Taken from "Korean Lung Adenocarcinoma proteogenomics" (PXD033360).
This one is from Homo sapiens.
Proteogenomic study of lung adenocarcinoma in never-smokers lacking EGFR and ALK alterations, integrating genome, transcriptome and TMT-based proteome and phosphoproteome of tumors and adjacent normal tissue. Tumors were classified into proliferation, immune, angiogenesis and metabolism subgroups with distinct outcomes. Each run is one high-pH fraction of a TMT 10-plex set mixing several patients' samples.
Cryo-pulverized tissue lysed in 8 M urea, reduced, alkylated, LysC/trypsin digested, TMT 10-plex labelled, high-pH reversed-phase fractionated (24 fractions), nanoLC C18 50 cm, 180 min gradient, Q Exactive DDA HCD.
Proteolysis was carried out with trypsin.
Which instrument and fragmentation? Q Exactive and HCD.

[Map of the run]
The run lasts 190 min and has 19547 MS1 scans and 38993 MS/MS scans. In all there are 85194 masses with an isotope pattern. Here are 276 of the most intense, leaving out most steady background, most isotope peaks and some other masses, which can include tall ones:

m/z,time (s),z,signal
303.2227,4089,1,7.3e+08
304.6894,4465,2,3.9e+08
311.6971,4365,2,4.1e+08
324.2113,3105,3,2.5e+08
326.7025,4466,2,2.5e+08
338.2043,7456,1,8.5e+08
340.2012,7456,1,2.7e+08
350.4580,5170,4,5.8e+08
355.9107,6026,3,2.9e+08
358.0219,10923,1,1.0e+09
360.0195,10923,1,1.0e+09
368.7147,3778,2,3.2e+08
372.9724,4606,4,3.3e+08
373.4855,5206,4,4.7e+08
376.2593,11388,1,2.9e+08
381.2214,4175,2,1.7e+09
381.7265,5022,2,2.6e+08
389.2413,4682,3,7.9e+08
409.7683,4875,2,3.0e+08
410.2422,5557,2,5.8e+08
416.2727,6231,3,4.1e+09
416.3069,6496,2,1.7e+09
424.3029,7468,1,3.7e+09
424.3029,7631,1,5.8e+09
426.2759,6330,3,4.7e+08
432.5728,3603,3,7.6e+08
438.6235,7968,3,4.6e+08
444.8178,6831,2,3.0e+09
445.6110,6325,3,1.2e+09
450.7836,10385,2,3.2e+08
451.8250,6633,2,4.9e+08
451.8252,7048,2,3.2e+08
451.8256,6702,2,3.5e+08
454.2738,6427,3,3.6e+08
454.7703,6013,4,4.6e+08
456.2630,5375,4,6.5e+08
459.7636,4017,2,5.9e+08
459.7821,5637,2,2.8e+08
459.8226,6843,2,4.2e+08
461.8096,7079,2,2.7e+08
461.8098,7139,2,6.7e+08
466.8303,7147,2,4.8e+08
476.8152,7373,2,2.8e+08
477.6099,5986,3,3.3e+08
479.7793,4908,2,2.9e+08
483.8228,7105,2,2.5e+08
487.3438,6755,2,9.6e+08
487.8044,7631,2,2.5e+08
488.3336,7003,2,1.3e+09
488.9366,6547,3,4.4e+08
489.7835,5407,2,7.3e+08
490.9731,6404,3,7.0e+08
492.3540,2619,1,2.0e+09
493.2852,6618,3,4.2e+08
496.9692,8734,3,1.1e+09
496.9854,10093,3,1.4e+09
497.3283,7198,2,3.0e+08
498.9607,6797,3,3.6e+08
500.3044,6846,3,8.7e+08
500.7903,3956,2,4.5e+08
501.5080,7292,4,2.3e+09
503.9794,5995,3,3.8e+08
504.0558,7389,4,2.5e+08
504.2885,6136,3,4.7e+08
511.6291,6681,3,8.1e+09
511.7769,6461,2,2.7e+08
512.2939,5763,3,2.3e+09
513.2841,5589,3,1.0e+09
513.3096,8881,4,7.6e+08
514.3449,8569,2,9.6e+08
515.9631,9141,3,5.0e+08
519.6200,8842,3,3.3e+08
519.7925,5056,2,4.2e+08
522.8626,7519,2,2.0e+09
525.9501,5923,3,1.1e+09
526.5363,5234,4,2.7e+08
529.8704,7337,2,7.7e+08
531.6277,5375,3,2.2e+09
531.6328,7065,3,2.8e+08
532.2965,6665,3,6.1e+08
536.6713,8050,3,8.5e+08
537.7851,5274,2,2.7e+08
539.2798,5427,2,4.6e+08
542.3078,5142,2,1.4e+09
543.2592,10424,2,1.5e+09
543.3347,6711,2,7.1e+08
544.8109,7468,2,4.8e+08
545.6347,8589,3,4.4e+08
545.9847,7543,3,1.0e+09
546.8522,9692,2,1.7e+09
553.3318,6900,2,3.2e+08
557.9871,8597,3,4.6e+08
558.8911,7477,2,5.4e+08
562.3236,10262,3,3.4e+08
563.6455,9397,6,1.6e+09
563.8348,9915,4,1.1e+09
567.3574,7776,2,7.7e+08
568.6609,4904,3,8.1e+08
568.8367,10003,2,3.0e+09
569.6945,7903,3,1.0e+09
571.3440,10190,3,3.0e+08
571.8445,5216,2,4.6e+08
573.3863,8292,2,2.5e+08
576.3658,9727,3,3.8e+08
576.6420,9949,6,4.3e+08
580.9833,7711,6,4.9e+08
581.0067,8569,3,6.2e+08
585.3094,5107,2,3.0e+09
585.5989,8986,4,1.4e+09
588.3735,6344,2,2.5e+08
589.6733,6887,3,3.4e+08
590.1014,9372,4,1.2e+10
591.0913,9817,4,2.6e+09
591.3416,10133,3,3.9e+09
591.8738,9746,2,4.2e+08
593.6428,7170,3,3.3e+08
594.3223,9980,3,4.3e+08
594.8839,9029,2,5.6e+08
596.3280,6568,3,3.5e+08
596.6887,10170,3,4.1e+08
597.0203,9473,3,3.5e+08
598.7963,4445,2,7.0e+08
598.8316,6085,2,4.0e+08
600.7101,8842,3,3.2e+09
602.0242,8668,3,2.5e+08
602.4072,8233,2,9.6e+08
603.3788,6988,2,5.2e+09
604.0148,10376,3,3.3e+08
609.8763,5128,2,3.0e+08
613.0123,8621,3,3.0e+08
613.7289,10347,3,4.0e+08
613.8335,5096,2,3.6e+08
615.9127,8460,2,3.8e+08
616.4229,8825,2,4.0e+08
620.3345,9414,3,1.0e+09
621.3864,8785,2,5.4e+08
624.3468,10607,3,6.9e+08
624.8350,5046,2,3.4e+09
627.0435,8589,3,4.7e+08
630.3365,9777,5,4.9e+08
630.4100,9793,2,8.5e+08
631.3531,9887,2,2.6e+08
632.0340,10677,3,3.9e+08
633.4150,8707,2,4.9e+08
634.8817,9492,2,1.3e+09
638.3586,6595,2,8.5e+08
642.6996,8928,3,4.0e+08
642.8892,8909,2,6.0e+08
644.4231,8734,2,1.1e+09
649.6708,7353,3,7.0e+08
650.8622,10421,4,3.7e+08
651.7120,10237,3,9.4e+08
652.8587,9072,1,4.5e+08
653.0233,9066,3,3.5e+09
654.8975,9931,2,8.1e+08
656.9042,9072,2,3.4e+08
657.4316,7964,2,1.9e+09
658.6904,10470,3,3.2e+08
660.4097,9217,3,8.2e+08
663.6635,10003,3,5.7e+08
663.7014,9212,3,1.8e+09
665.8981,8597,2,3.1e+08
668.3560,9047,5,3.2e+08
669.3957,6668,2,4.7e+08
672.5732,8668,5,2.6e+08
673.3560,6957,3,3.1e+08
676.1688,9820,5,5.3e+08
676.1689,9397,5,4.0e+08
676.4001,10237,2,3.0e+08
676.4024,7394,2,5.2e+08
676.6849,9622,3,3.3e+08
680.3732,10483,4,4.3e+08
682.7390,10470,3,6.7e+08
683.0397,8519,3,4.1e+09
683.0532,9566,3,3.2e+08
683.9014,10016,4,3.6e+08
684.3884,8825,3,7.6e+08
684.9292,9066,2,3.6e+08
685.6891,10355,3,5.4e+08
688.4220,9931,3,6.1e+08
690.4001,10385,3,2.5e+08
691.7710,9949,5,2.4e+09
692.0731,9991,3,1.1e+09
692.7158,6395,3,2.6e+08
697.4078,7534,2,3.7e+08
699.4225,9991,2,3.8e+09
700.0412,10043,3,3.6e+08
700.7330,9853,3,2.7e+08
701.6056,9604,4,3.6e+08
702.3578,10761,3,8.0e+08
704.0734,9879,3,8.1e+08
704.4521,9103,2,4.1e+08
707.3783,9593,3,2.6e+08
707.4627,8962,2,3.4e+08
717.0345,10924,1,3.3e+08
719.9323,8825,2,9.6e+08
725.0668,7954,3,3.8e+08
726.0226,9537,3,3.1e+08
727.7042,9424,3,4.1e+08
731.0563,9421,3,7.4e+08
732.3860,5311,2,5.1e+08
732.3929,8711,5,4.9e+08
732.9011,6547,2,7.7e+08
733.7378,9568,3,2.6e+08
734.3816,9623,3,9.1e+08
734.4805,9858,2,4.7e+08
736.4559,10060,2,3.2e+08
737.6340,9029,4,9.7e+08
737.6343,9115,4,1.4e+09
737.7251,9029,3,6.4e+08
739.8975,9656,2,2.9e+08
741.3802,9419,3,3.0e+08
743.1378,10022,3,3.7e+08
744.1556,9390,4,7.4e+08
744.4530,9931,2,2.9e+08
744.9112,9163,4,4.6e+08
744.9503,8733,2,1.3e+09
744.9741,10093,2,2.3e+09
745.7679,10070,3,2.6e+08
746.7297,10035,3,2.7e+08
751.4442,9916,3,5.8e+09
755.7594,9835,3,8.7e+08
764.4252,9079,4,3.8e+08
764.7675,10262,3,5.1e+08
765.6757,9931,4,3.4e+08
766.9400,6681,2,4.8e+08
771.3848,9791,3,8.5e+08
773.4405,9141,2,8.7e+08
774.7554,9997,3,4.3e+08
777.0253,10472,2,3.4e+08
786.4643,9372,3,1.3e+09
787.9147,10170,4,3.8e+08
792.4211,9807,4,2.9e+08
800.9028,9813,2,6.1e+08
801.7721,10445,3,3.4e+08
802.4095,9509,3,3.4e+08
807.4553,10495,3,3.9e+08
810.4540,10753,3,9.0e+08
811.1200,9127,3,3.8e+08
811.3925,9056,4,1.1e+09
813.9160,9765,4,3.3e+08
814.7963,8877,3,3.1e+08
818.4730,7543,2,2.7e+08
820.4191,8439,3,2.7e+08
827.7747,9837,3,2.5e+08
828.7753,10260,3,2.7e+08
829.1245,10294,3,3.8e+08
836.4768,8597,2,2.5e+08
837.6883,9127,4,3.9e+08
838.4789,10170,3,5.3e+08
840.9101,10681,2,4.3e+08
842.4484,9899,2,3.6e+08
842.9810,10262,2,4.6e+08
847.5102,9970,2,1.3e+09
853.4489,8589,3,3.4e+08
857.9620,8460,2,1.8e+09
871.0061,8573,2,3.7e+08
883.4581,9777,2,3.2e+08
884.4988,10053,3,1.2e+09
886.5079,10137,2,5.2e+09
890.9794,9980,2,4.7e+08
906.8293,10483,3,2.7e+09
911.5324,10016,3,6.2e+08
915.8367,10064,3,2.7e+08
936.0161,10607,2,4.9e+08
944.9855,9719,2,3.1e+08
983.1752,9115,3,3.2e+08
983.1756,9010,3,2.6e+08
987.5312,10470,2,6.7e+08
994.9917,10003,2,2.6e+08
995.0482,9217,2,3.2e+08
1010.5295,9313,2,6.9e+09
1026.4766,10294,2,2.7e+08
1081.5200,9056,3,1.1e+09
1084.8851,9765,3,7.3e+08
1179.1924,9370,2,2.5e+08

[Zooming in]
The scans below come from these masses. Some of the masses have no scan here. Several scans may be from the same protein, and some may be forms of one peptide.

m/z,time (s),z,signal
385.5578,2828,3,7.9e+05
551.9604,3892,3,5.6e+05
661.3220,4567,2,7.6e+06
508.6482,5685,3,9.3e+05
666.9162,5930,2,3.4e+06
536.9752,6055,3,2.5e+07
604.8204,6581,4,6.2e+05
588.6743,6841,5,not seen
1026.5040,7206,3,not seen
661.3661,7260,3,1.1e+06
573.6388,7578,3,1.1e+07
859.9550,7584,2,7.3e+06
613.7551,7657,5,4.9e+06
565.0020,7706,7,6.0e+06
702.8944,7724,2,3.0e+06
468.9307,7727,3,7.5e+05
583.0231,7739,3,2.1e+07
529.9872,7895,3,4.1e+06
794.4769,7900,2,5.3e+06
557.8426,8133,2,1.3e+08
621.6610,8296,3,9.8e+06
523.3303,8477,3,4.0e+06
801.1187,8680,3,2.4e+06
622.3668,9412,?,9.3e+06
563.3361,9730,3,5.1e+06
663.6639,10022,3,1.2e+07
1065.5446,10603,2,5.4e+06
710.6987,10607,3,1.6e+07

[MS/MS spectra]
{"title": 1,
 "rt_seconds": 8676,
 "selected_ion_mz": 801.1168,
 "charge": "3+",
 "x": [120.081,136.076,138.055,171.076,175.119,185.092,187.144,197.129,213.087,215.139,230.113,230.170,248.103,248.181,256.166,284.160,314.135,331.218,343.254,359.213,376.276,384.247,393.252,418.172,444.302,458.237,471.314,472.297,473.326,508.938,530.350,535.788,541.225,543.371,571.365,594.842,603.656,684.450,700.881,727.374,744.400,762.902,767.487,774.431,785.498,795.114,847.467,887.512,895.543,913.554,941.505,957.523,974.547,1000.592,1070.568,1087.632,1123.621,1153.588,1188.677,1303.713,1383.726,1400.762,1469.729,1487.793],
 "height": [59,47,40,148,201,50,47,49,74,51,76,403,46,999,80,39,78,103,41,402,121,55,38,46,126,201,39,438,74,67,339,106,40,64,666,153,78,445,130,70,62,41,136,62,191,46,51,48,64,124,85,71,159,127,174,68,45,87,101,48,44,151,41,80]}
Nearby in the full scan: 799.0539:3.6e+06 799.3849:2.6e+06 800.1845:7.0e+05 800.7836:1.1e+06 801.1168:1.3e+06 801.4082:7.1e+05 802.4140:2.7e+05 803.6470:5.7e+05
Likeliest peptide: unknown

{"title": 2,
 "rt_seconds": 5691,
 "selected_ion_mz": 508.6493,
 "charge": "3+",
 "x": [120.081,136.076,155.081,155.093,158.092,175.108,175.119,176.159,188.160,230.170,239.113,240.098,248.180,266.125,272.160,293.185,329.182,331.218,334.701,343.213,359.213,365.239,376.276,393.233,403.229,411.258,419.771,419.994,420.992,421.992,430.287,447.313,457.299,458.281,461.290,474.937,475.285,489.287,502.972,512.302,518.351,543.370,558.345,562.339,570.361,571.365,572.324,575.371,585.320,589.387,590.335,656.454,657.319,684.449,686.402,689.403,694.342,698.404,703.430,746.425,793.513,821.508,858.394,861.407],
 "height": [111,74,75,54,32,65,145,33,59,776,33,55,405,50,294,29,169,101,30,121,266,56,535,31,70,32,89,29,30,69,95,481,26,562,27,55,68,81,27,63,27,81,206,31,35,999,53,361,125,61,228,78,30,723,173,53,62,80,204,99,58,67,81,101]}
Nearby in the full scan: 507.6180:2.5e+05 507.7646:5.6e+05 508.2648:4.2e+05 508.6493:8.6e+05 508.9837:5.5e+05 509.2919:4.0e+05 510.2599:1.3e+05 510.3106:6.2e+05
Likeliest peptide: [TMT6plex]-Q[Deamidated]VLLHQQAK[TMT6plex] (high)
What each peak is:
- y1, 376.276
- y2, 447.313
- y3, 575.371
- y4, 703.430
- b1, 359.213
- b2, 458.281
- b3, 571.365
- b4, 684.449
- b5, 821.508
- b5 2+, 411.258
- b6 2+, 475.285
- y3-NH3, 558.345
- y4-NH3, 686.402
- a1, 331.218
- a2, 430.287
- a3, 543.370
- a4, 656.454
- a5, 793.513
- p-NH3 3+, 502.972
- HQ internal, 266.125
- cleaved tag, 230.170

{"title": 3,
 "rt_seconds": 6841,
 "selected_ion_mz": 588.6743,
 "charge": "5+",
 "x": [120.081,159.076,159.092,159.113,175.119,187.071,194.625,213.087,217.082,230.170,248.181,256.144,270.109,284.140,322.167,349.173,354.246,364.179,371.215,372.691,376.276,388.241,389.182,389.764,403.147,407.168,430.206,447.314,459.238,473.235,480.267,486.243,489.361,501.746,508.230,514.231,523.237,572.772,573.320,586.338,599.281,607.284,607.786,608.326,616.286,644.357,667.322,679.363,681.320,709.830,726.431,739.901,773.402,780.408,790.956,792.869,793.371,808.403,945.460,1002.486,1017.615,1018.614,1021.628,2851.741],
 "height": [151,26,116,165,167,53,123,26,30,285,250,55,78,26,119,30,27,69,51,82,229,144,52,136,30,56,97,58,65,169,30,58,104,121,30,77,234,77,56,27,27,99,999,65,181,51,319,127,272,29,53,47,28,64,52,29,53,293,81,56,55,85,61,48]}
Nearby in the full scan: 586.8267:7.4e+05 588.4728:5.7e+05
Likeliest peptide: [TMT6plex]-SYQAEHGPDFPWSVGEDM[Oxidation]SADGRR (fairly high)
What each peak is:
- y1, 175.119
- y3, 388.241
- y3 2+, 194.625
- b2, 480.267
- b3, 608.326
- b4, 679.363
- b5, 808.403
- b6, 945.460
- b6 2+, 473.235
- b7, 1002.486
- b7 2+, 501.746
- b9 2+, 607.786
- b10 2+, 681.320
- y3-NH3, 371.215
- y4-NH3, 486.243
- y6-H2O 2+, 322.167
- a5, 780.408
- SA internal, 159.076
- GE internal, 187.071
- PD internal, 213.087
- PW-CO internal, 256.144
- GPD internal, 270.109
- PW internal, 284.140
- HGPD internal, 407.168
- WSVG internal, 430.206
- imm F, 120.081
- imm W, 159.092
- cleaved tag, 230.170

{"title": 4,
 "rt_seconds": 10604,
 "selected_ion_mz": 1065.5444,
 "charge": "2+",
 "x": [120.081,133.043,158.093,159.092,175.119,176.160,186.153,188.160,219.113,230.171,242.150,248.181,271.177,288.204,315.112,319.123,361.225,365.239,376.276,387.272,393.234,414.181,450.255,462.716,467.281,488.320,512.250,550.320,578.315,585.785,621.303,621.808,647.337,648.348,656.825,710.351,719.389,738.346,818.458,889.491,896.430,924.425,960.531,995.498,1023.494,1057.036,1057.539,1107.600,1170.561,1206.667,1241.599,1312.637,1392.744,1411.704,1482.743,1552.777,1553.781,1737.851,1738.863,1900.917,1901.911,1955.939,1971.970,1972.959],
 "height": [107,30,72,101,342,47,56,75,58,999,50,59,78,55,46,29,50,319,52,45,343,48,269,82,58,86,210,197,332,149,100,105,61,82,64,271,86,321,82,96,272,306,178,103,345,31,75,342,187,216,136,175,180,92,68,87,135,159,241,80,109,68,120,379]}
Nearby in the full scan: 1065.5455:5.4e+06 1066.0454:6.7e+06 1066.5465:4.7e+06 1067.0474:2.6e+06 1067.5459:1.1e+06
Likeliest peptide: [TMT6plex]-YGQC[Carbamidomethyl]WVFAAVAC[Carbamidomethyl]TVLR (high)
What each peak is:
- y1, 175.119
- y2, 288.204
- y3, 387.272
- y4, 488.320
- y5, 648.348
- y6, 719.389
- y7, 818.458
- y8, 889.491
- y9, 960.531
- y10, 1107.600
- y11, 1206.667
- y12, 1392.744
- y13, 1552.777
- y15, 1737.851
- b1, 393.234
- b2, 450.255
- b3, 578.315
- b4, 738.346
- b5, 924.425
- b6, 1023.494
- b7, 1170.561
- b8, 1241.599
- b9, 1312.637
- b10, 1411.704
- b11, 1482.743
- y1-NH3, 158.093
- y2-NH3, 271.177
- a1, 365.239
- a3, 550.320
- a4, 710.351
- a5, 896.430
- a6, 995.498
- p-NH3 2+, 1057.036
- FA internal, 219.113
- AAV internal, 242.150
- imm F, 120.081
- imm C(cam), 133.043
- imm W, 159.092
- cleaved tag, 230.171
- p-NH3 2+ M+1, 1057.539
- y13 M+1, 1553.781
- y15 M+1, 1738.863

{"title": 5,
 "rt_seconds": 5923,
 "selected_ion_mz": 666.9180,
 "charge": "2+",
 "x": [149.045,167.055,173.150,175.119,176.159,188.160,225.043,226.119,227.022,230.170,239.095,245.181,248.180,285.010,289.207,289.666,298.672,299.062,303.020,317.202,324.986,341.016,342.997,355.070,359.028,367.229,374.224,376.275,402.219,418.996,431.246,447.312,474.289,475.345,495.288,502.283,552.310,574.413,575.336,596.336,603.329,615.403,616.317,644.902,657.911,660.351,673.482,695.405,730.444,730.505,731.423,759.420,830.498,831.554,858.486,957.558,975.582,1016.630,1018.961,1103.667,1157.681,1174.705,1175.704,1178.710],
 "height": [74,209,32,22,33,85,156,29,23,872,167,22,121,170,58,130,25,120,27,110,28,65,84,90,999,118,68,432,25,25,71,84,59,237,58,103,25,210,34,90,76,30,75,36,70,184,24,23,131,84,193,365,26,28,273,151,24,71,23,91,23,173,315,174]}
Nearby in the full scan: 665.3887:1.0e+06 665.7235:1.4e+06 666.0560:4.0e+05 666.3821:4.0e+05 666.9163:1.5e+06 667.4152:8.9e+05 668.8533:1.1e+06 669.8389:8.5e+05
Likeliest peptide: [TMT6plex]-SGGATGVVVK[TMT6plex] (high)
What each peak is:
- y1, 376.275
- y2, 475.345
- y3, 574.413
- y4, 673.482
- y5, 730.505
- y6, 831.554
- y9, 1016.630
- b1, 317.202
- b2, 374.224
- b3, 431.246
- b4, 502.283
- b5, 603.329
- b6, 660.351
- b7, 759.420
- b8, 858.486
- b9, 957.558
- a1, 289.207
- a4, 474.289
- a5, 575.336
- a7, 731.423
- a8, 830.498
- p-H2O 2+, 657.911
- cleaved tag, 230.170

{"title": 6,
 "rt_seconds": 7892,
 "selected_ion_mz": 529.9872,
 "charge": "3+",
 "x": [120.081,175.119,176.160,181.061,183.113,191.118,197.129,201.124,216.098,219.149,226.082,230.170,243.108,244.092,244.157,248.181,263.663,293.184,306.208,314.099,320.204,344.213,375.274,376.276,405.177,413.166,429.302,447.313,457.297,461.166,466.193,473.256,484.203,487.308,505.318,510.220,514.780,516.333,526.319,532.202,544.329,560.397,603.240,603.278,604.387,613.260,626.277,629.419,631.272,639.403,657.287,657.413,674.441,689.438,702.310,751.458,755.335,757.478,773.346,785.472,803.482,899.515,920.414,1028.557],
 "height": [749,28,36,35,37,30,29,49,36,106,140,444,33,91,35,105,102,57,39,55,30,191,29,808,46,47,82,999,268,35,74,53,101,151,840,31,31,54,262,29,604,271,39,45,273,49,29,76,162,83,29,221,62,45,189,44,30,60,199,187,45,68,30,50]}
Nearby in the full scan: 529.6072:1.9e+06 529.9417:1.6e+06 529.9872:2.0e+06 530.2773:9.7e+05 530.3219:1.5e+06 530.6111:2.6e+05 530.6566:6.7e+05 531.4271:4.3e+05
Likeliest peptide: [TMT6plex]-NLSLQNEIAK[TMT6plex] (high)
What each peak is:
- y1, 376.276
- y2, 447.313
- y3, 560.397
- y4, 689.438
- y5, 803.482
- b1, 344.213
- b2, 457.297
- b3, 544.329
- b4, 657.413
- b5, 785.472
- b6, 899.515
- b7, 1028.557
- b3-H2O, 526.319
- b4-H2O, 639.403
- a2, 429.302
- a3, 516.333
- a4, 629.419
- a5, 757.478
- LS-H2O internal, 183.113
- LS internal, 201.124
- NE-CO internal, 216.098
- NE-H2O internal, 226.082
- QN internal, 243.108
- NE internal, 244.092
- cleaved tag, 230.170

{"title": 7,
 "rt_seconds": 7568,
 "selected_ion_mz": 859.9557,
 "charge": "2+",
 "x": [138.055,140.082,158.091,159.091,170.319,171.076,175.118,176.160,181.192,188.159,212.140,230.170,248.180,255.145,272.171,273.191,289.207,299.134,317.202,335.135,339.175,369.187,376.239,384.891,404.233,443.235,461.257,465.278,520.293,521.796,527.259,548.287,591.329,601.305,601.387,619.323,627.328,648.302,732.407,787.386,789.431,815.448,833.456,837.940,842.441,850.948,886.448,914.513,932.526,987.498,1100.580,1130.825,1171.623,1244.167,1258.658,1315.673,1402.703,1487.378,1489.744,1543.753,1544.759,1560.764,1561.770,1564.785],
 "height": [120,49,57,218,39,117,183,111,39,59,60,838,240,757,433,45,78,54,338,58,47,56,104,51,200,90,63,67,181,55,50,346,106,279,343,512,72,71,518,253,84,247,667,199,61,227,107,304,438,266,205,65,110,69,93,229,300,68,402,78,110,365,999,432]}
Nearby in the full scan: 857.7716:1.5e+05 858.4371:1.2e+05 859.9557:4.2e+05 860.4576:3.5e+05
Likeliest peptide: [TMT6plex]-SSGSALTVWGTGNPR (high)
What each peak is:
- y1, 175.118
- y2, 272.171
- y4, 443.235
- y6, 601.305
- y7, 787.386
- y8, 886.448
- y9, 987.498
- y10, 1100.580
- y11, 1171.623
- y12, 1258.658
- y13, 1315.673
- y14, 1402.703
- b1, 317.202
- b2, 404.233
- b3, 461.257
- b4, 548.287
- b5, 619.323
- b6, 732.407
- b7, 833.456
- b8, 932.526
- y1-NH3, 158.091
- y2-NH3, 255.145
- y3-NH3, 369.187
- y5-NH3, 527.259
- b7-H2O, 815.448
- b8-H2O, 914.513
- a1, 289.207
- a2, 376.239
- a4, 520.293
- a5, 591.329
- p-H2O 2+, 850.948
- imm W, 159.091
- cleaved tag, 230.170

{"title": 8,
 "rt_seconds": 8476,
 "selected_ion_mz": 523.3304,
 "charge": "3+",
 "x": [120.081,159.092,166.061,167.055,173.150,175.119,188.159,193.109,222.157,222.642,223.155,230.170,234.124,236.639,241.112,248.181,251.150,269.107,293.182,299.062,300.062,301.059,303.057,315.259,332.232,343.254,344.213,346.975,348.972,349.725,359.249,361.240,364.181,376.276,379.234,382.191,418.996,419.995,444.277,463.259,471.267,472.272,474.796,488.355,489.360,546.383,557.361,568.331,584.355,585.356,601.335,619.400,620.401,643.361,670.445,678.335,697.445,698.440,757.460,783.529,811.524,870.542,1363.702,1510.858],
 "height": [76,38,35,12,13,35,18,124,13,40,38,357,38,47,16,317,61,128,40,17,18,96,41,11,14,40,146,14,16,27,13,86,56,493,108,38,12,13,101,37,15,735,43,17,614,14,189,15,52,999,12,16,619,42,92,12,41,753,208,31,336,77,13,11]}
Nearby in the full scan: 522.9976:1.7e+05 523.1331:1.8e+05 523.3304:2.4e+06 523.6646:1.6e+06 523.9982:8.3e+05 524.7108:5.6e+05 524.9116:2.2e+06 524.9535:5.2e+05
Likeliest peptide: [TMT6plex]-NQLIIHMLK[TMT6plex] (high)
What each peak is:
- y1, 376.276
- y2, 489.360
- y3, 620.401
- y4, 757.460
- y4 2+, 379.234
- y5, 870.542
- b1, 344.213
- b2, 472.272
- b3, 585.356
- b4, 698.440
- b5, 811.524
- b6 2+, 474.796
- y1-NH3, 359.249
- b3-NH3, 568.331
- a2, 444.277
- a3, 557.361
- a4, 670.445
- a5, 783.529
- IH-CO internal, 223.155
- HM-CO internal, 241.112
- IH internal, 251.150
- HM internal, 269.107
- IHM internal, 382.191
- cleaved tag, 230.170

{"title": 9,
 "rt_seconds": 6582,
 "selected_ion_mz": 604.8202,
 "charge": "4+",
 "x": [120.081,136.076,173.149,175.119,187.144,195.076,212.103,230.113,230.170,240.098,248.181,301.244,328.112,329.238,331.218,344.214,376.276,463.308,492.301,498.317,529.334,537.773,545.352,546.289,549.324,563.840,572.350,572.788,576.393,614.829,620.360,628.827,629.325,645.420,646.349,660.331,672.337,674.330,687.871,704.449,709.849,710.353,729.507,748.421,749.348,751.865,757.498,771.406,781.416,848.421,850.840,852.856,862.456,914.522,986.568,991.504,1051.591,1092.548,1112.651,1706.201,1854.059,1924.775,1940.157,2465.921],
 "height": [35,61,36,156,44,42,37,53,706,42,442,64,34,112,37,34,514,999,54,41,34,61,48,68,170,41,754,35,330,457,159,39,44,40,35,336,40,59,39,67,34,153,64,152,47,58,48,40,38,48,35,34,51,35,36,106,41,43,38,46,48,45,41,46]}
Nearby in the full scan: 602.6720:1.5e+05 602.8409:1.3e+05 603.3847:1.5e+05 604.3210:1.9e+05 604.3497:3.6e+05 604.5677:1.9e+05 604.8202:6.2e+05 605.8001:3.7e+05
Likeliest peptide: [TMT6plex]-VYGAQNEM[Oxidation]C[Carbamidomethyl]LATQQLSK[TMT6plex] at M+1 (fairly high)
What each peak is:
- y1, 376.276
- y2, 463.308
- y3, 576.393
- y4, 704.449
- b1, 329.238
- b2, 492.301
- b3, 549.324
- b4, 620.360
- b5, 748.421
- b6, 862.456
- b7, 991.504
- y4-NH3 2+, 344.214
- a1, 301.244
- imm Y, 136.076
- cleaved tag, 230.170

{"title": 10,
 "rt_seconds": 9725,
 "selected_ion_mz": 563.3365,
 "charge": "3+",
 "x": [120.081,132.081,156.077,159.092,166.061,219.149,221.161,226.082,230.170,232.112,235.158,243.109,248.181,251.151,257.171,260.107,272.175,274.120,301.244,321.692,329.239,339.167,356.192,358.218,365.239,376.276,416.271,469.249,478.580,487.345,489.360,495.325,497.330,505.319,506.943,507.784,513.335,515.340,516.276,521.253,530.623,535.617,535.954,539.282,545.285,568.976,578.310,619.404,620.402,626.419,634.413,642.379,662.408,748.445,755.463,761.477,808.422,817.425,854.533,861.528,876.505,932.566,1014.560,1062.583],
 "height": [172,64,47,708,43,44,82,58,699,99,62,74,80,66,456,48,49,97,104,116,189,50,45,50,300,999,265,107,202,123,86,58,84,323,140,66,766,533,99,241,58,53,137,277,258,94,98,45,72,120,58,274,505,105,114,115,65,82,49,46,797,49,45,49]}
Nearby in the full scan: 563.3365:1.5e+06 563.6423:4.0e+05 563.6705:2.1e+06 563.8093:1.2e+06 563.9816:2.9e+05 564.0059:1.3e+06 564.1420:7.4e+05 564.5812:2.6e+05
Likeliest peptide: [TMT6plex]-VSVFVDWIHK[TMT6plex] (high)
What each peak is:
- y1, 376.276
- y2, 513.335
- y2 2+, 257.171
- y3, 626.419
- b1, 329.239
- b2, 416.271
- b3, 515.340
- b4, 662.408
- b5, 761.477
- b6, 876.505
- b7, 1062.583
- y2-H2O, 495.325
- b3-H2O, 497.330
- a1, 301.244
- a3, 487.345
- a4, 634.413
- IH internal, 251.151
- imm F, 120.081
- imm W, 159.092
- cleaved tag, 230.170

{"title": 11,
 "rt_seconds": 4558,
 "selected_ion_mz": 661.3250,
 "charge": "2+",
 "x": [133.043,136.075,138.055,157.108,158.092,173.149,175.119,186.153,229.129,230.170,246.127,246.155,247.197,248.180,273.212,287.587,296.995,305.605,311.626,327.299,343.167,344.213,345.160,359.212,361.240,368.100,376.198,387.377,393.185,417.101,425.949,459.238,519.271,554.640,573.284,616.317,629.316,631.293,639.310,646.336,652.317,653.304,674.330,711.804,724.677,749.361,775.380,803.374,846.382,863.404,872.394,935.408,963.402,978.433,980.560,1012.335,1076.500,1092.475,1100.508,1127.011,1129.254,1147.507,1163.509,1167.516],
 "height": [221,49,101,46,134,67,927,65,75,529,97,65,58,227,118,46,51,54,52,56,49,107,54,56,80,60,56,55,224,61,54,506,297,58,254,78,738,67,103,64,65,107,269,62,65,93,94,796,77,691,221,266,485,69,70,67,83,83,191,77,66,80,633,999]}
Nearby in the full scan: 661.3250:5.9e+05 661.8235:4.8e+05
Likeliest peptide: [TMT6plex]-NDNTEC[Carbamidomethyl]LAR (high)
What each peak is:
- y1, 175.119
- y2, 246.155
- y4, 519.271
- y6, 749.361
- y7, 863.404
- y8, 978.433
- b1, 344.213
- b2, 459.238
- b3, 573.284
- b4, 674.330
- b5, 803.374
- b6, 963.402
- y1-H2O, 157.108
- y1-NH3, 158.092
- y2-NH3, 229.129
- y5-NH3, 631.293
- y7-NH3, 846.382
- a4, 646.336
- a5, 775.380
- a6, 935.408
- p-H2O 2+, 652.317
- C[Carbamidomethyl]LA internal, 345.160
- imm C(cam), 133.043
- cleaved tag, 230.170

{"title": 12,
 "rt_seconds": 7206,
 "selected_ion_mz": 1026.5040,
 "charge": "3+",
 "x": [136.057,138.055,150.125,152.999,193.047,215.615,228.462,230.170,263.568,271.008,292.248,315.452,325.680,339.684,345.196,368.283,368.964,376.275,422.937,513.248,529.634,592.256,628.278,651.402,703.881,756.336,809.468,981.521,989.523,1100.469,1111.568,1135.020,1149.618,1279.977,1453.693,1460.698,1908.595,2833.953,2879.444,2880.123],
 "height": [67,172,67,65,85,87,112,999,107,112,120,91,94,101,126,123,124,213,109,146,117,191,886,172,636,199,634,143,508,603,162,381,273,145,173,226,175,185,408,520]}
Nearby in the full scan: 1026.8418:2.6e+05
Likeliest peptide: [TMT6plex]-DGE[Dehydrated]DQTQDTELVETRPAGDGTFQK[TMT6plex] (very low)
What each peak is:
- y1, 376.275
- y3, 651.402
- y5, 809.468
- y7, 981.521
- y9, 1149.618
- y11 2+, 703.881
- y16 2+, 989.523
- b1, 345.196
- b3, 513.248
- b4, 628.278
- b5, 756.336
- b8, 1100.469
- b19 2+, 1135.020
- cleaved tag, 230.170

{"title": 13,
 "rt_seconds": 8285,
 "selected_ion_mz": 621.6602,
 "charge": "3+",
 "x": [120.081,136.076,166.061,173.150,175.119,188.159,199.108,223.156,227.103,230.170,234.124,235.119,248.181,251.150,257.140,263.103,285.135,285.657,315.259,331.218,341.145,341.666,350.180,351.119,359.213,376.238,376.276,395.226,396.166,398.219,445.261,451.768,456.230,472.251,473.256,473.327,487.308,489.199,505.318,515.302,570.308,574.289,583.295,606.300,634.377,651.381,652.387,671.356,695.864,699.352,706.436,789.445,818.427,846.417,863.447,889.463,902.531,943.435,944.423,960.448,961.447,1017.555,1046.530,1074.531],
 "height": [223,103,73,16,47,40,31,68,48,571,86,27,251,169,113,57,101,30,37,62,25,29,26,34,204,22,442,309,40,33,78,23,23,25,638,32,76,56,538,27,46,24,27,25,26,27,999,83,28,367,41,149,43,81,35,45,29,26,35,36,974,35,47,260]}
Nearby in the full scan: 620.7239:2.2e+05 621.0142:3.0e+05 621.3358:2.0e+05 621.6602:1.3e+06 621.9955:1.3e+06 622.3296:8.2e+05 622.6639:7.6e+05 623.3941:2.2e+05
Likeliest peptide: [TMT6plex]-ENPEFDLHFEK[TMT6plex] (high)
What each peak is:
- y1, 376.276
- y2, 505.318
- y3, 652.387
- y4, 789.445
- y4 2+, 395.226
- y5, 902.531
- y5 2+, 451.768
- y6, 1017.555
- y9 2+, 695.864
- b1, 359.213
- b2, 473.256
- b3, 570.308
- b4, 699.352
- b5, 846.417
- b6, 961.447
- b7, 1074.531
- b8 2+, 606.300
- y2-H2O, 487.308
- y3-H2O, 634.377
- b2-NH3, 456.230
- b6-H2O, 943.435
- b6-NH3, 944.423
- a1, 331.218
- a2, 445.261
- a4, 671.356
- a5, 818.427
- a7, 1046.530
- PE-CO internal, 199.108
- LH-CO internal, 223.156
- PE internal, 227.103
- LH internal, 251.150
- HF-CO internal, 257.140
- FD internal, 263.103
- HF internal, 285.135
- NPE internal, 341.145
- LHF internal, 398.219
- PEFD internal, 489.199
- imm F, 120.081
- cleaved tag, 230.170

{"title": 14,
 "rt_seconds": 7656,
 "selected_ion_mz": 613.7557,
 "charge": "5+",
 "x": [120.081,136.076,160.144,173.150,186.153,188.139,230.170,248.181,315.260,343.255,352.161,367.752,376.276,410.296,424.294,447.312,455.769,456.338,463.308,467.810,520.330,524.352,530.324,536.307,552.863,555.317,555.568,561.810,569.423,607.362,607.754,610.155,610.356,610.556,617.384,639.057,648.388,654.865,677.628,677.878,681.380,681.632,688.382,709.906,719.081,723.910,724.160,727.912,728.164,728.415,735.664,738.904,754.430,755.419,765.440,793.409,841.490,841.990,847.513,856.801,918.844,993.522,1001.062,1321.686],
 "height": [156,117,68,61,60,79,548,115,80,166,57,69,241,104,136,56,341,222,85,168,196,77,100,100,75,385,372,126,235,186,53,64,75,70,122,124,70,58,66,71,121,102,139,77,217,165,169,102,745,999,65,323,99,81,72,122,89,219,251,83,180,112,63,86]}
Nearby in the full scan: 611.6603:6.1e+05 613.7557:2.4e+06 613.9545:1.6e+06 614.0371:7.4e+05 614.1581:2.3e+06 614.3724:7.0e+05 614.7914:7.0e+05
Likeliest peptide: [TMT6plex]-LLIYDNNK[TMT6plex]RPSGIPDRFSGSK[TMT6plex] (high)
What each peak is:
- y1, 376.276
- y2, 463.308
- y3, 520.330
- y4, 607.362
- y5, 754.430
- y6 2+, 455.769
- y8 2+, 561.810
- y12 2+, 738.904
- b1, 343.255
- b2, 456.338
- b3, 569.423
- b5, 847.513
- b9 3+, 530.324
- b13 3+, 648.388
- b15 3+, 719.081
- a1, 315.260
- p-H2O 5+, 610.155
- p-NH3 5+, 610.356
- imm F, 120.081
- imm Y, 136.076
- cleaved tag, 230.170
- p-NH3 5+ M+1, 610.556

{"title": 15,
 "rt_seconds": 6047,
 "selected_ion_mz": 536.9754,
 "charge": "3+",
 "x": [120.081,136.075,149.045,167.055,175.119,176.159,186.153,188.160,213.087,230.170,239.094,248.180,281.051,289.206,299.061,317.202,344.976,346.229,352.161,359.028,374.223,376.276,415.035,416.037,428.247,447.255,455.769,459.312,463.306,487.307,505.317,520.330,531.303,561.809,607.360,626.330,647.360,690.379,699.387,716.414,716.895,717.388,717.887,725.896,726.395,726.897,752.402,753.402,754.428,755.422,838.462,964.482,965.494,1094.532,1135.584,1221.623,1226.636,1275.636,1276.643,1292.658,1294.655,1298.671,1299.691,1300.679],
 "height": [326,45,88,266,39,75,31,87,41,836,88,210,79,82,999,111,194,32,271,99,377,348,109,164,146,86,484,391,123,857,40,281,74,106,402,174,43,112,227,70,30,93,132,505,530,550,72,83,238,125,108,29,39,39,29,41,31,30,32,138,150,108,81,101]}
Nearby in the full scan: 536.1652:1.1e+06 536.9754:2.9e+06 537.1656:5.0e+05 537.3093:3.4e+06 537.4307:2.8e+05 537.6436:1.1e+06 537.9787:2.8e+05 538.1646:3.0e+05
Against scan 14, this peptide measures about 1455.84 Da lighter. The peaks in common include scan 14's y1, y2, y3, y4, y5, y6 2+ and y8 2+.
Likeliest peptide: [TMT6plex]-SGIPDRFSGSK[TMT6plex] (high)
What each peak is:
- y1, 376.276
- y2, 463.306
- y3, 520.330
- y4, 607.360
- y5, 754.428
- y6 2+, 455.769
- y8 2+, 561.809
- b1, 317.202
- b2, 374.223
- b3, 487.307
- b5, 699.387
- b6 2+, 428.247
- y6-NH3 2+, 447.255
- b6-NH3, 838.462
- a1, 289.206
- a2, 346.229
- a3, 459.312
- p-NH3 3+, 531.303
- PD internal, 213.087
- imm F, 120.081
- cleaved tag, 230.170

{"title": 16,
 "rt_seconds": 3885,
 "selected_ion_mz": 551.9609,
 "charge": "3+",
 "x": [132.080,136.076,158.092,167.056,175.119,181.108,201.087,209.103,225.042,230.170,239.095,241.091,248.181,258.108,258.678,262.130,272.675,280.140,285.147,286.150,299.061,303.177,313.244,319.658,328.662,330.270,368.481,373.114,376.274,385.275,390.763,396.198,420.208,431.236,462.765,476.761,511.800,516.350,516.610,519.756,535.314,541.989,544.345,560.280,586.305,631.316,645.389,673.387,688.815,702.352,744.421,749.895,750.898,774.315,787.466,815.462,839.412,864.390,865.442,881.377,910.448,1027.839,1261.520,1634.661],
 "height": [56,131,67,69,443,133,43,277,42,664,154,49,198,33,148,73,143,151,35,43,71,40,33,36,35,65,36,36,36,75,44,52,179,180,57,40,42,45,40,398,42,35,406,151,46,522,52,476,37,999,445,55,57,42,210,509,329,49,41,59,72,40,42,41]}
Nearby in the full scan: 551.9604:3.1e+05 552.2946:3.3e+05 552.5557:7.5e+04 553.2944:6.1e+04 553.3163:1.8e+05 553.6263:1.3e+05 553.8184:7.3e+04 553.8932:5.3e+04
Likeliest peptide: K[TMT6plex]WEAAHAAEQQR (high)
What each peak is:
- y1, 175.119
- y2, 303.177
- y3, 431.236
- y4, 560.280
- y5, 631.316
- y6, 702.352
- y7, 839.412
- y7 2+, 420.208
- y8, 910.448
- b2, 544.345
- b2 2+, 272.675
- b3, 673.387
- b4, 744.421
- b5, 815.462
- b6 2+, 476.761
- y1-NH3, 158.092
- y2-NH3, 286.150
- a1, 330.270
- a2, 516.350
- a3, 645.389
- a5, 787.466
- AH-CO internal, 181.108
- EA internal, 201.087
- AH internal, 209.103
- EQ internal, 258.108
- AAH internal, 280.140
- cleaved tag, 230.170

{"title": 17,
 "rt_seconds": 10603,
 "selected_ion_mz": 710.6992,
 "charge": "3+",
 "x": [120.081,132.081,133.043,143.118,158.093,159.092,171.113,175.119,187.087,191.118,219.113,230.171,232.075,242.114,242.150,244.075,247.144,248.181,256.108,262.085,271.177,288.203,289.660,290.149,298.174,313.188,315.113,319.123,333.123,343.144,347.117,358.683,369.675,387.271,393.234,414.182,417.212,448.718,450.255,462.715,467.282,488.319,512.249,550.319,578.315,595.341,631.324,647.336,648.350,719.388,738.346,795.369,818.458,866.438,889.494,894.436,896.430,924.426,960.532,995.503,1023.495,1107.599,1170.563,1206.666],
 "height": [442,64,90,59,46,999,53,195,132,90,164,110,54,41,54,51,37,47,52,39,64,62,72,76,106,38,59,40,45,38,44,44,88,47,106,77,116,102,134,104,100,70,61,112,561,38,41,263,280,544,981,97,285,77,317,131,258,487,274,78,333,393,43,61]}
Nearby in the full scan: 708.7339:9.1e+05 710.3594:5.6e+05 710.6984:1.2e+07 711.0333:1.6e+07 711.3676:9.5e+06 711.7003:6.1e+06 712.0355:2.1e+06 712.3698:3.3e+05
Same neutral mass as scan 4, in a different charge state and at about the same time. Recurring here: scan 4's y4, y5, y6, y7, y8, y9, y10 and y11.
Likeliest peptide: [TMT6plex]-YGQC[Carbamidomethyl]WVFAAVAC[Carbamidomethyl]TVLR (high)
What each peak is:
- y1, 175.119
- y2, 288.203
- y3, 387.271
- y4, 488.319
- y5, 648.350
- y6, 719.388
- y7, 818.458
- y8, 889.494
- y9, 960.532
- y10, 1107.599
- y11, 1206.666
- b1, 393.234
- b2, 450.255
- b3, 578.315
- b4, 738.346
- b5, 924.426
- b6, 1023.495
- b7, 1170.563
- y1-NH3, 158.093
- y2-NH3, 271.177
- y5-NH3, 631.324
- a3, 550.319
- a5, 896.430
- a6, 995.503
- AV-CO internal, 143.118
- AV internal, 171.113
- FA-CO internal, 191.118
- FA internal, 219.113
- AC[Carbamidomethyl] internal, 232.075
- AAV internal, 242.150
- C[Carbamidomethyl]T-H2O internal, 244.075
- VF internal, 247.144
- C[Carbamidomethyl]T internal, 262.085
- FAA internal, 290.149
- AAVA internal, 313.188
- AC[Carbamidomethyl]T-H2O internal, 315.113
- C[Carbamidomethyl]W-CO internal, 319.123
- AC[Carbamidomethyl]T internal, 333.123
- C[Carbamidomethyl]W internal, 347.117
- imm F, 120.081
- imm C(cam), 133.043
- imm W, 159.092
- cleaved tag, 230.171

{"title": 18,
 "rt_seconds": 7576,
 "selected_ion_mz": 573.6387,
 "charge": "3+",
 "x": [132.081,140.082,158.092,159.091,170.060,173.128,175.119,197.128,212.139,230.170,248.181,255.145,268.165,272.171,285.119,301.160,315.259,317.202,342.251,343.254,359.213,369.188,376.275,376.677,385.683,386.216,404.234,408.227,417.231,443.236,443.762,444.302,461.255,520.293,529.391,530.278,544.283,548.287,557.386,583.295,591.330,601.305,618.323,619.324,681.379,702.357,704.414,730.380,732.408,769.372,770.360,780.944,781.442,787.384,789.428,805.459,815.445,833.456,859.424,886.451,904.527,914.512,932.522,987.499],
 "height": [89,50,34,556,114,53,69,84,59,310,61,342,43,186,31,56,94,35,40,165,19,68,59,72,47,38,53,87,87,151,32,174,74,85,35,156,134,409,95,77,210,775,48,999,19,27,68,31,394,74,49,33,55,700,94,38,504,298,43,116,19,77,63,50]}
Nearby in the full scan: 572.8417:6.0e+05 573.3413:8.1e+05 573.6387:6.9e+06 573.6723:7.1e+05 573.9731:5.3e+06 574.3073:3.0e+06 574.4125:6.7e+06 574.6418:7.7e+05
The same neutral mass as scan 7, at another charge and at about the same time. Shared peaks include that scan's b8, y1, y2, y4, y6, y7, y8 and y9.
Likeliest peptide: [TMT6plex]-SSGSALTVWGTGNPR (high)
What each peak is:
- y1, 175.119
- y2, 272.171
- y3, 386.216
- y4, 443.236
- y5, 544.283
- y6, 601.305
- y7, 787.384
- y8, 886.451
- y9, 987.499
- b1, 317.202
- b2, 404.234
- b3, 461.255
- b4, 548.287
- b5, 619.324
- b6, 732.408
- b7, 833.456
- b8, 932.522
- y1-NH3, 158.092
- y2-NH3, 255.145
- y3-NH3, 369.188
- y6-H2O, 583.295
- y7-H2O, 769.372
- y7-NH3, 770.360
- y7-NH3 2+, 385.683
- b4-H2O, 530.278
- b7-H2O, 815.445
- b8-H2O, 914.512
- a4, 520.293
- a5, 591.330
- a6, 704.414
- a7, 805.459
- a8, 904.527
- imm W, 159.091
- cleaved tag, 230.170

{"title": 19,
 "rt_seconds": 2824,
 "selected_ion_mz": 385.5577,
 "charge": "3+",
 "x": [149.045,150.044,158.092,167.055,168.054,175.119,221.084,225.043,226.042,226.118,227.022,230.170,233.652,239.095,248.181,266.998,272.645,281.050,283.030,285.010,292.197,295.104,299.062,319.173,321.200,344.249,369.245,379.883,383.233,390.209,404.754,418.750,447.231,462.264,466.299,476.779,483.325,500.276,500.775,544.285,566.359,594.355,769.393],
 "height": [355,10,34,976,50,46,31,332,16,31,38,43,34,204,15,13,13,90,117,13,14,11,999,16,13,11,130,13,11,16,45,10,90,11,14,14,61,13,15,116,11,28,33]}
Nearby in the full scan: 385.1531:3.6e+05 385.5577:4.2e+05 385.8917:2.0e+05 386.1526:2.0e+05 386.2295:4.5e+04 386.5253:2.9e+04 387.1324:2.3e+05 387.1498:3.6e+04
Likeliest peptide: [TMT6plex]-RPQPGASGR (fairly high)
What each peak is:
- y1, 175.119
- y3, 319.173
- y4, 390.209
- y5, 447.231
- y6, 544.285
- y6 2+, 272.645
- y8, 769.393
- b2, 483.325
- b5 2+, 383.233
- b6 2+, 418.750
- b7 2+, 462.264
- y1-NH3, 158.092
- b2-NH3, 466.299
- b2-NH3 2+, 233.652
- b3-NH3, 594.355
- p-NH3 3+, 379.883
- cleaved tag, 230.170

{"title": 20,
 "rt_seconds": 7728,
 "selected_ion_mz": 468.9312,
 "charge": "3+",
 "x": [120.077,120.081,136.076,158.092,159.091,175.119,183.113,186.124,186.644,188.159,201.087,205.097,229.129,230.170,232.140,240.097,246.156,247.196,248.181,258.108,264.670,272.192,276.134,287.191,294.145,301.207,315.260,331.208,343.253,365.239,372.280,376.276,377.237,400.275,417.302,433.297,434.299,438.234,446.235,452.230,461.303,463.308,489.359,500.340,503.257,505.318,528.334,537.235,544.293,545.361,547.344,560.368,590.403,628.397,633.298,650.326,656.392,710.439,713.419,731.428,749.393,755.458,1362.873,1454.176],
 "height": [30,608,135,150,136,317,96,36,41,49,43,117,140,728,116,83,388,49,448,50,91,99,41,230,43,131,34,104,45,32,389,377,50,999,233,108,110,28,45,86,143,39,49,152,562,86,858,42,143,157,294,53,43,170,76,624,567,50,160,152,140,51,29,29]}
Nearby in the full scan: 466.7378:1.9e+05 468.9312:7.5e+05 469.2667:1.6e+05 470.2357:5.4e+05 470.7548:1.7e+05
Likeliest peptide: [TMT6plex]-GIQQVFGAEAR (high)
What each peak is:
- y1, 175.119
- y2, 246.156
- y4, 446.235
- y5, 503.257
- y6, 650.326
- y7, 749.393
- b1, 287.191
- b2, 400.275
- b3, 528.334
- b4, 656.392
- b5, 755.458
- y1-NH3, 158.092
- y2-NH3, 229.129
- y6-NH3, 633.298
- a2, 372.280
- a3, 500.340
- a4, 628.397
- AE internal, 201.087
- FG internal, 205.097
- GAE-H2O internal, 240.097
- GAE internal, 258.108
- FGA internal, 276.134
- imm F, 120.081
- cleaved tag, 230.170

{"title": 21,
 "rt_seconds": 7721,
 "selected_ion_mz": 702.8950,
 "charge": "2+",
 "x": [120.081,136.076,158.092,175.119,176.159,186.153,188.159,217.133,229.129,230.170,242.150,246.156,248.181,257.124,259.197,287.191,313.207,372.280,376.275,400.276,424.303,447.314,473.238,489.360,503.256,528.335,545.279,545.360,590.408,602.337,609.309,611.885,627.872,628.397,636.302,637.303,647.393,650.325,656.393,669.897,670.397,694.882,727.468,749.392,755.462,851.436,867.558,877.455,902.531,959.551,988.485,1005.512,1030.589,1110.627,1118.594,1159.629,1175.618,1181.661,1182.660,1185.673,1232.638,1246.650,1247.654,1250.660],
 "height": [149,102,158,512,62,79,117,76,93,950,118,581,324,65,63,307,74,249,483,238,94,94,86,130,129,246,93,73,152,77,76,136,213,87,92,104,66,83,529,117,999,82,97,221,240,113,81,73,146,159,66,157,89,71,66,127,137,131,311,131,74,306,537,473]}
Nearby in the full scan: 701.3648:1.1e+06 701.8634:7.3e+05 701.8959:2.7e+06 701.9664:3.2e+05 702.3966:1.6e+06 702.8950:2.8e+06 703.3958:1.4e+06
The same neutral mass as scan 20, at another charge and at about the same time. The peaks in common include that scan's b3, b4, b5, y1, y2, y5, y6 and y7.
Likeliest peptide: [TMT6plex]-GIQQVFGAEAR (high)
What each peak is:
- y1, 175.119
- y2, 246.156
- y5, 503.256
- y6, 650.325
- y7, 749.392
- y8, 877.455
- y9, 1005.512
- y10, 1118.594
- b1, 287.191
- b2, 400.276
- b3, 528.335
- b4, 656.393
- b5, 755.462
- b6, 902.531
- b7, 959.551
- b8, 1030.589
- b9, 1159.629
- y1-NH3, 158.092
- y2-NH3, 229.129
- y9-NH3, 988.485
- a1, 259.197
- a2, 372.280
- a4, 628.397
- a5, 727.468
- imm F, 120.081
- cleaved tag, 230.170

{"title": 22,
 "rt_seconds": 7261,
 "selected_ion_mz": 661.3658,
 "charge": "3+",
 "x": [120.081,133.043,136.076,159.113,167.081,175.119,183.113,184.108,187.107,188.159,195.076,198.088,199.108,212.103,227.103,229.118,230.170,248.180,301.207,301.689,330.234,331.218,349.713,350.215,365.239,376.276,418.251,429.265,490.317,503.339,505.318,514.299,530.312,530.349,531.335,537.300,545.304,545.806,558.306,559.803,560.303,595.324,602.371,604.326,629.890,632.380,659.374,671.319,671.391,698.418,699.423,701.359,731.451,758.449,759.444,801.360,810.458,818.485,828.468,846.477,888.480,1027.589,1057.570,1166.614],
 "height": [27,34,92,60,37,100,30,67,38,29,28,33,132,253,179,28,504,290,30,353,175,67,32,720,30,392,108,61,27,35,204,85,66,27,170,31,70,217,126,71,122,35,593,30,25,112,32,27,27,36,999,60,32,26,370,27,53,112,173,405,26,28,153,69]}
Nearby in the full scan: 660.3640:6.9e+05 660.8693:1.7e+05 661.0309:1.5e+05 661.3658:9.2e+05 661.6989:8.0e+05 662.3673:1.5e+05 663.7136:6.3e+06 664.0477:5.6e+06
Likeliest peptide: [TMT6plex]-TSLEVSPNPEPPEK[TMT6plex] (high)
What each peak is:
- y1, 376.276
- y2, 505.318
- y3, 602.371
- y3 2+, 301.689
- y4, 699.423
- y4 2+, 350.215
- y5, 828.468
- b1, 331.218
- b2, 418.251
- b3, 531.335
- b5, 759.444
- b6, 846.477
- b8, 1057.570
- y5-H2O, 810.458
- y8-H2O 2+, 559.803
- y8-NH3 2+, 560.303
- a3, 503.339
- a5, 731.451
- a6, 818.485
- VS-CO internal, 159.113
- PN-CO internal, 184.108
- VS internal, 187.107
- PE-CO internal, 199.108
- PN internal, 212.103
- PE internal, 227.103
- EV internal, 229.118
- cleaved tag, 230.170

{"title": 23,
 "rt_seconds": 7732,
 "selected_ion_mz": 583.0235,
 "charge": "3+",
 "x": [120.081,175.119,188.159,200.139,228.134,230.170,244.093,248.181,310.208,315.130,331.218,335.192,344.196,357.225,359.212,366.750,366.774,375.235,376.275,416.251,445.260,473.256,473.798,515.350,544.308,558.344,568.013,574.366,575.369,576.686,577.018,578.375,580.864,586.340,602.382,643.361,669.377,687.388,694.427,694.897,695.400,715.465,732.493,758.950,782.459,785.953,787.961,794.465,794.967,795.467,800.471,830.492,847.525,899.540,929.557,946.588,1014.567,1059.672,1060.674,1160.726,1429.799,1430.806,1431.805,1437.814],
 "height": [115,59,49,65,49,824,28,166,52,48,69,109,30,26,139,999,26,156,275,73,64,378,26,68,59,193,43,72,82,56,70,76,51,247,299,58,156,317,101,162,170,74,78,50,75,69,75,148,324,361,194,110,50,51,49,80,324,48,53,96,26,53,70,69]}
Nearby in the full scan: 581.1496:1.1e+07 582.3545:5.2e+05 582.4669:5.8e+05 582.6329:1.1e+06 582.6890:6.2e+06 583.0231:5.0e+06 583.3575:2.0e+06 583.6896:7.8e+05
Likeliest peptide: [TMT6plex]-ENITIVDISRK[TMT6plex] at M+1 (high)
What each peak is:
- y1, 376.275
- y3 2+, 310.208
- y4, 732.493
- y4 2+, 366.750
- y5, 847.525
- y6, 946.588
- y6 2+, 473.798
- y7, 1059.672
- y8, 1160.726
- y8 2+, 580.864
- y10 2+, 694.427
- b1, 359.212
- b2, 473.256
- b3, 586.340
- b4, 687.388
- b5, 800.471
- b6, 899.540
- b7, 1014.567
- y2-NH3, 515.350
- y3-NH3, 602.382
- y4-NH3, 715.465
- y5-NH3, 830.492
- y6-NH3, 929.557
- b4-H2O, 669.377
- b5-H2O, 782.459
- a1, 331.218
- a2, 445.260
- a3, 558.344
- p-H2O 3+, 576.686
- p-NH3 3+, 577.018
- NI-CO internal, 200.139
- NI internal, 228.134
- ISR internal, 357.225
- cleaved tag, 230.170
- y7 M+1, 1060.674

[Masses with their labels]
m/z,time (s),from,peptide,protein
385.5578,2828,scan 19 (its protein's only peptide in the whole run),[TMT6plex]-RPQPGASGR,PAPLN (rests on one peptide)
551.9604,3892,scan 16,K[TMT6plex]WEAAHAAEQQR,a variant or close relative of HLA-A
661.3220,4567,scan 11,[TMT6plex]-NDNTEC[Carbamidomethyl]LAR,LTF
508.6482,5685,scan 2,[TMT6plex]-Q[Deamidated]VLLHQQAK[TMT6plex],LTF
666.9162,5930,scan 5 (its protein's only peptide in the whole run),[TMT6plex]-SGGATGVVVK[TMT6plex],RMC1 (rests on one peptide)
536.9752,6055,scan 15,[TMT6plex]-SGIPDRFSGSK[TMT6plex],IGLV1-51
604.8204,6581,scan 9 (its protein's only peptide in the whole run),[TMT6plex]-VYGAQNEM[Oxidation]C[Carbamidomethyl]LATQQLSK[TMT6plex] at M+1,APPL2 (rests on one peptide)
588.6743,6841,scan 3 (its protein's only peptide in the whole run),[TMT6plex]-SYQAEHGPDFPWSVGEDM[Oxidation]SADGRR,ABHD16A (rests on one peptide)
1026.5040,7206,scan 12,[TMT6plex]-DGE[Dehydrated]DQTQDTELVETRPAGDGTFQK[TMT6plex] (only a guess),"HLA-A (or a close relative), if the peptide is right"
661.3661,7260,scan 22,[TMT6plex]-TSLEVSPNPEPPEK[TMT6plex],BIN2
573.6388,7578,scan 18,[TMT6plex]-SSGSALTVWGTGNPR,GFUS
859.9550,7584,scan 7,[TMT6plex]-SSGSALTVWGTGNPR,GFUS
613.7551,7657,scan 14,[TMT6plex]-LLIYDNNK[TMT6plex]RPSGIPDRFSGSK[TMT6plex],IGLV1-51
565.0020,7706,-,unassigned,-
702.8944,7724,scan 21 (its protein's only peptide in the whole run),[TMT6plex]-GIQQVFGAEAR,GIMAP8 (rests on one peptide)
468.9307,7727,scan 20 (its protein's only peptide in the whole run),[TMT6plex]-GIQQVFGAEAR,GIMAP8 (rests on one peptide)
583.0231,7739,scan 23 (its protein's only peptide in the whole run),[TMT6plex]-ENITIVDISRK[TMT6plex] at M+1,TMEM126A (rests on one peptide)
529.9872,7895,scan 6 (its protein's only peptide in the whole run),[TMT6plex]-NLSLQNEIAK[TMT6plex],PKP2 (rests on one peptide)
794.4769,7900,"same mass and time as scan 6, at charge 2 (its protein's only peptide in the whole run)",[TMT6plex]-NLSLQNEIAK[TMT6plex],PKP2 (rests on one peptide)
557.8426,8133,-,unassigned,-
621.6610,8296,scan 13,[TMT6plex]-ENPEFDLHFEK[TMT6plex],EXOC1
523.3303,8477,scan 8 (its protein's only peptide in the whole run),[TMT6plex]-NQLIIHMLK[TMT6plex],ZDHHC13 (rests on one peptide)
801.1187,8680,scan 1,unassigned,-
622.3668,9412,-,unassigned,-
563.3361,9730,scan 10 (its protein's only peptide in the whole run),[TMT6plex]-VSVFVDWIHK[TMT6plex],MST1L (or a close relative) (rests on one peptide)
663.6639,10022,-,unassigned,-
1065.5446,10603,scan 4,[TMT6plex]-YGQC[Carbamidomethyl]WVFAAVAC[Carbamidomethyl]TVLR,TGM2
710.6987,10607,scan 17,[TMT6plex]-YGQC[Carbamidomethyl]WVFAAVAC[Carbamidomethyl]TVLR,TGM2

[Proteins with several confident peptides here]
- Scans 2 and 11: 2 peptides of Lactotransferrin (LTF, P02788). These scans cover residues 630-638 and 663-671 of its 710 residues.
- Scans 14 and 15: 2 peptides of Immunoglobulin lambda variable 1-51 (IGLV1-51, P01701). These scans cover residues 66-86 of its 117 residues.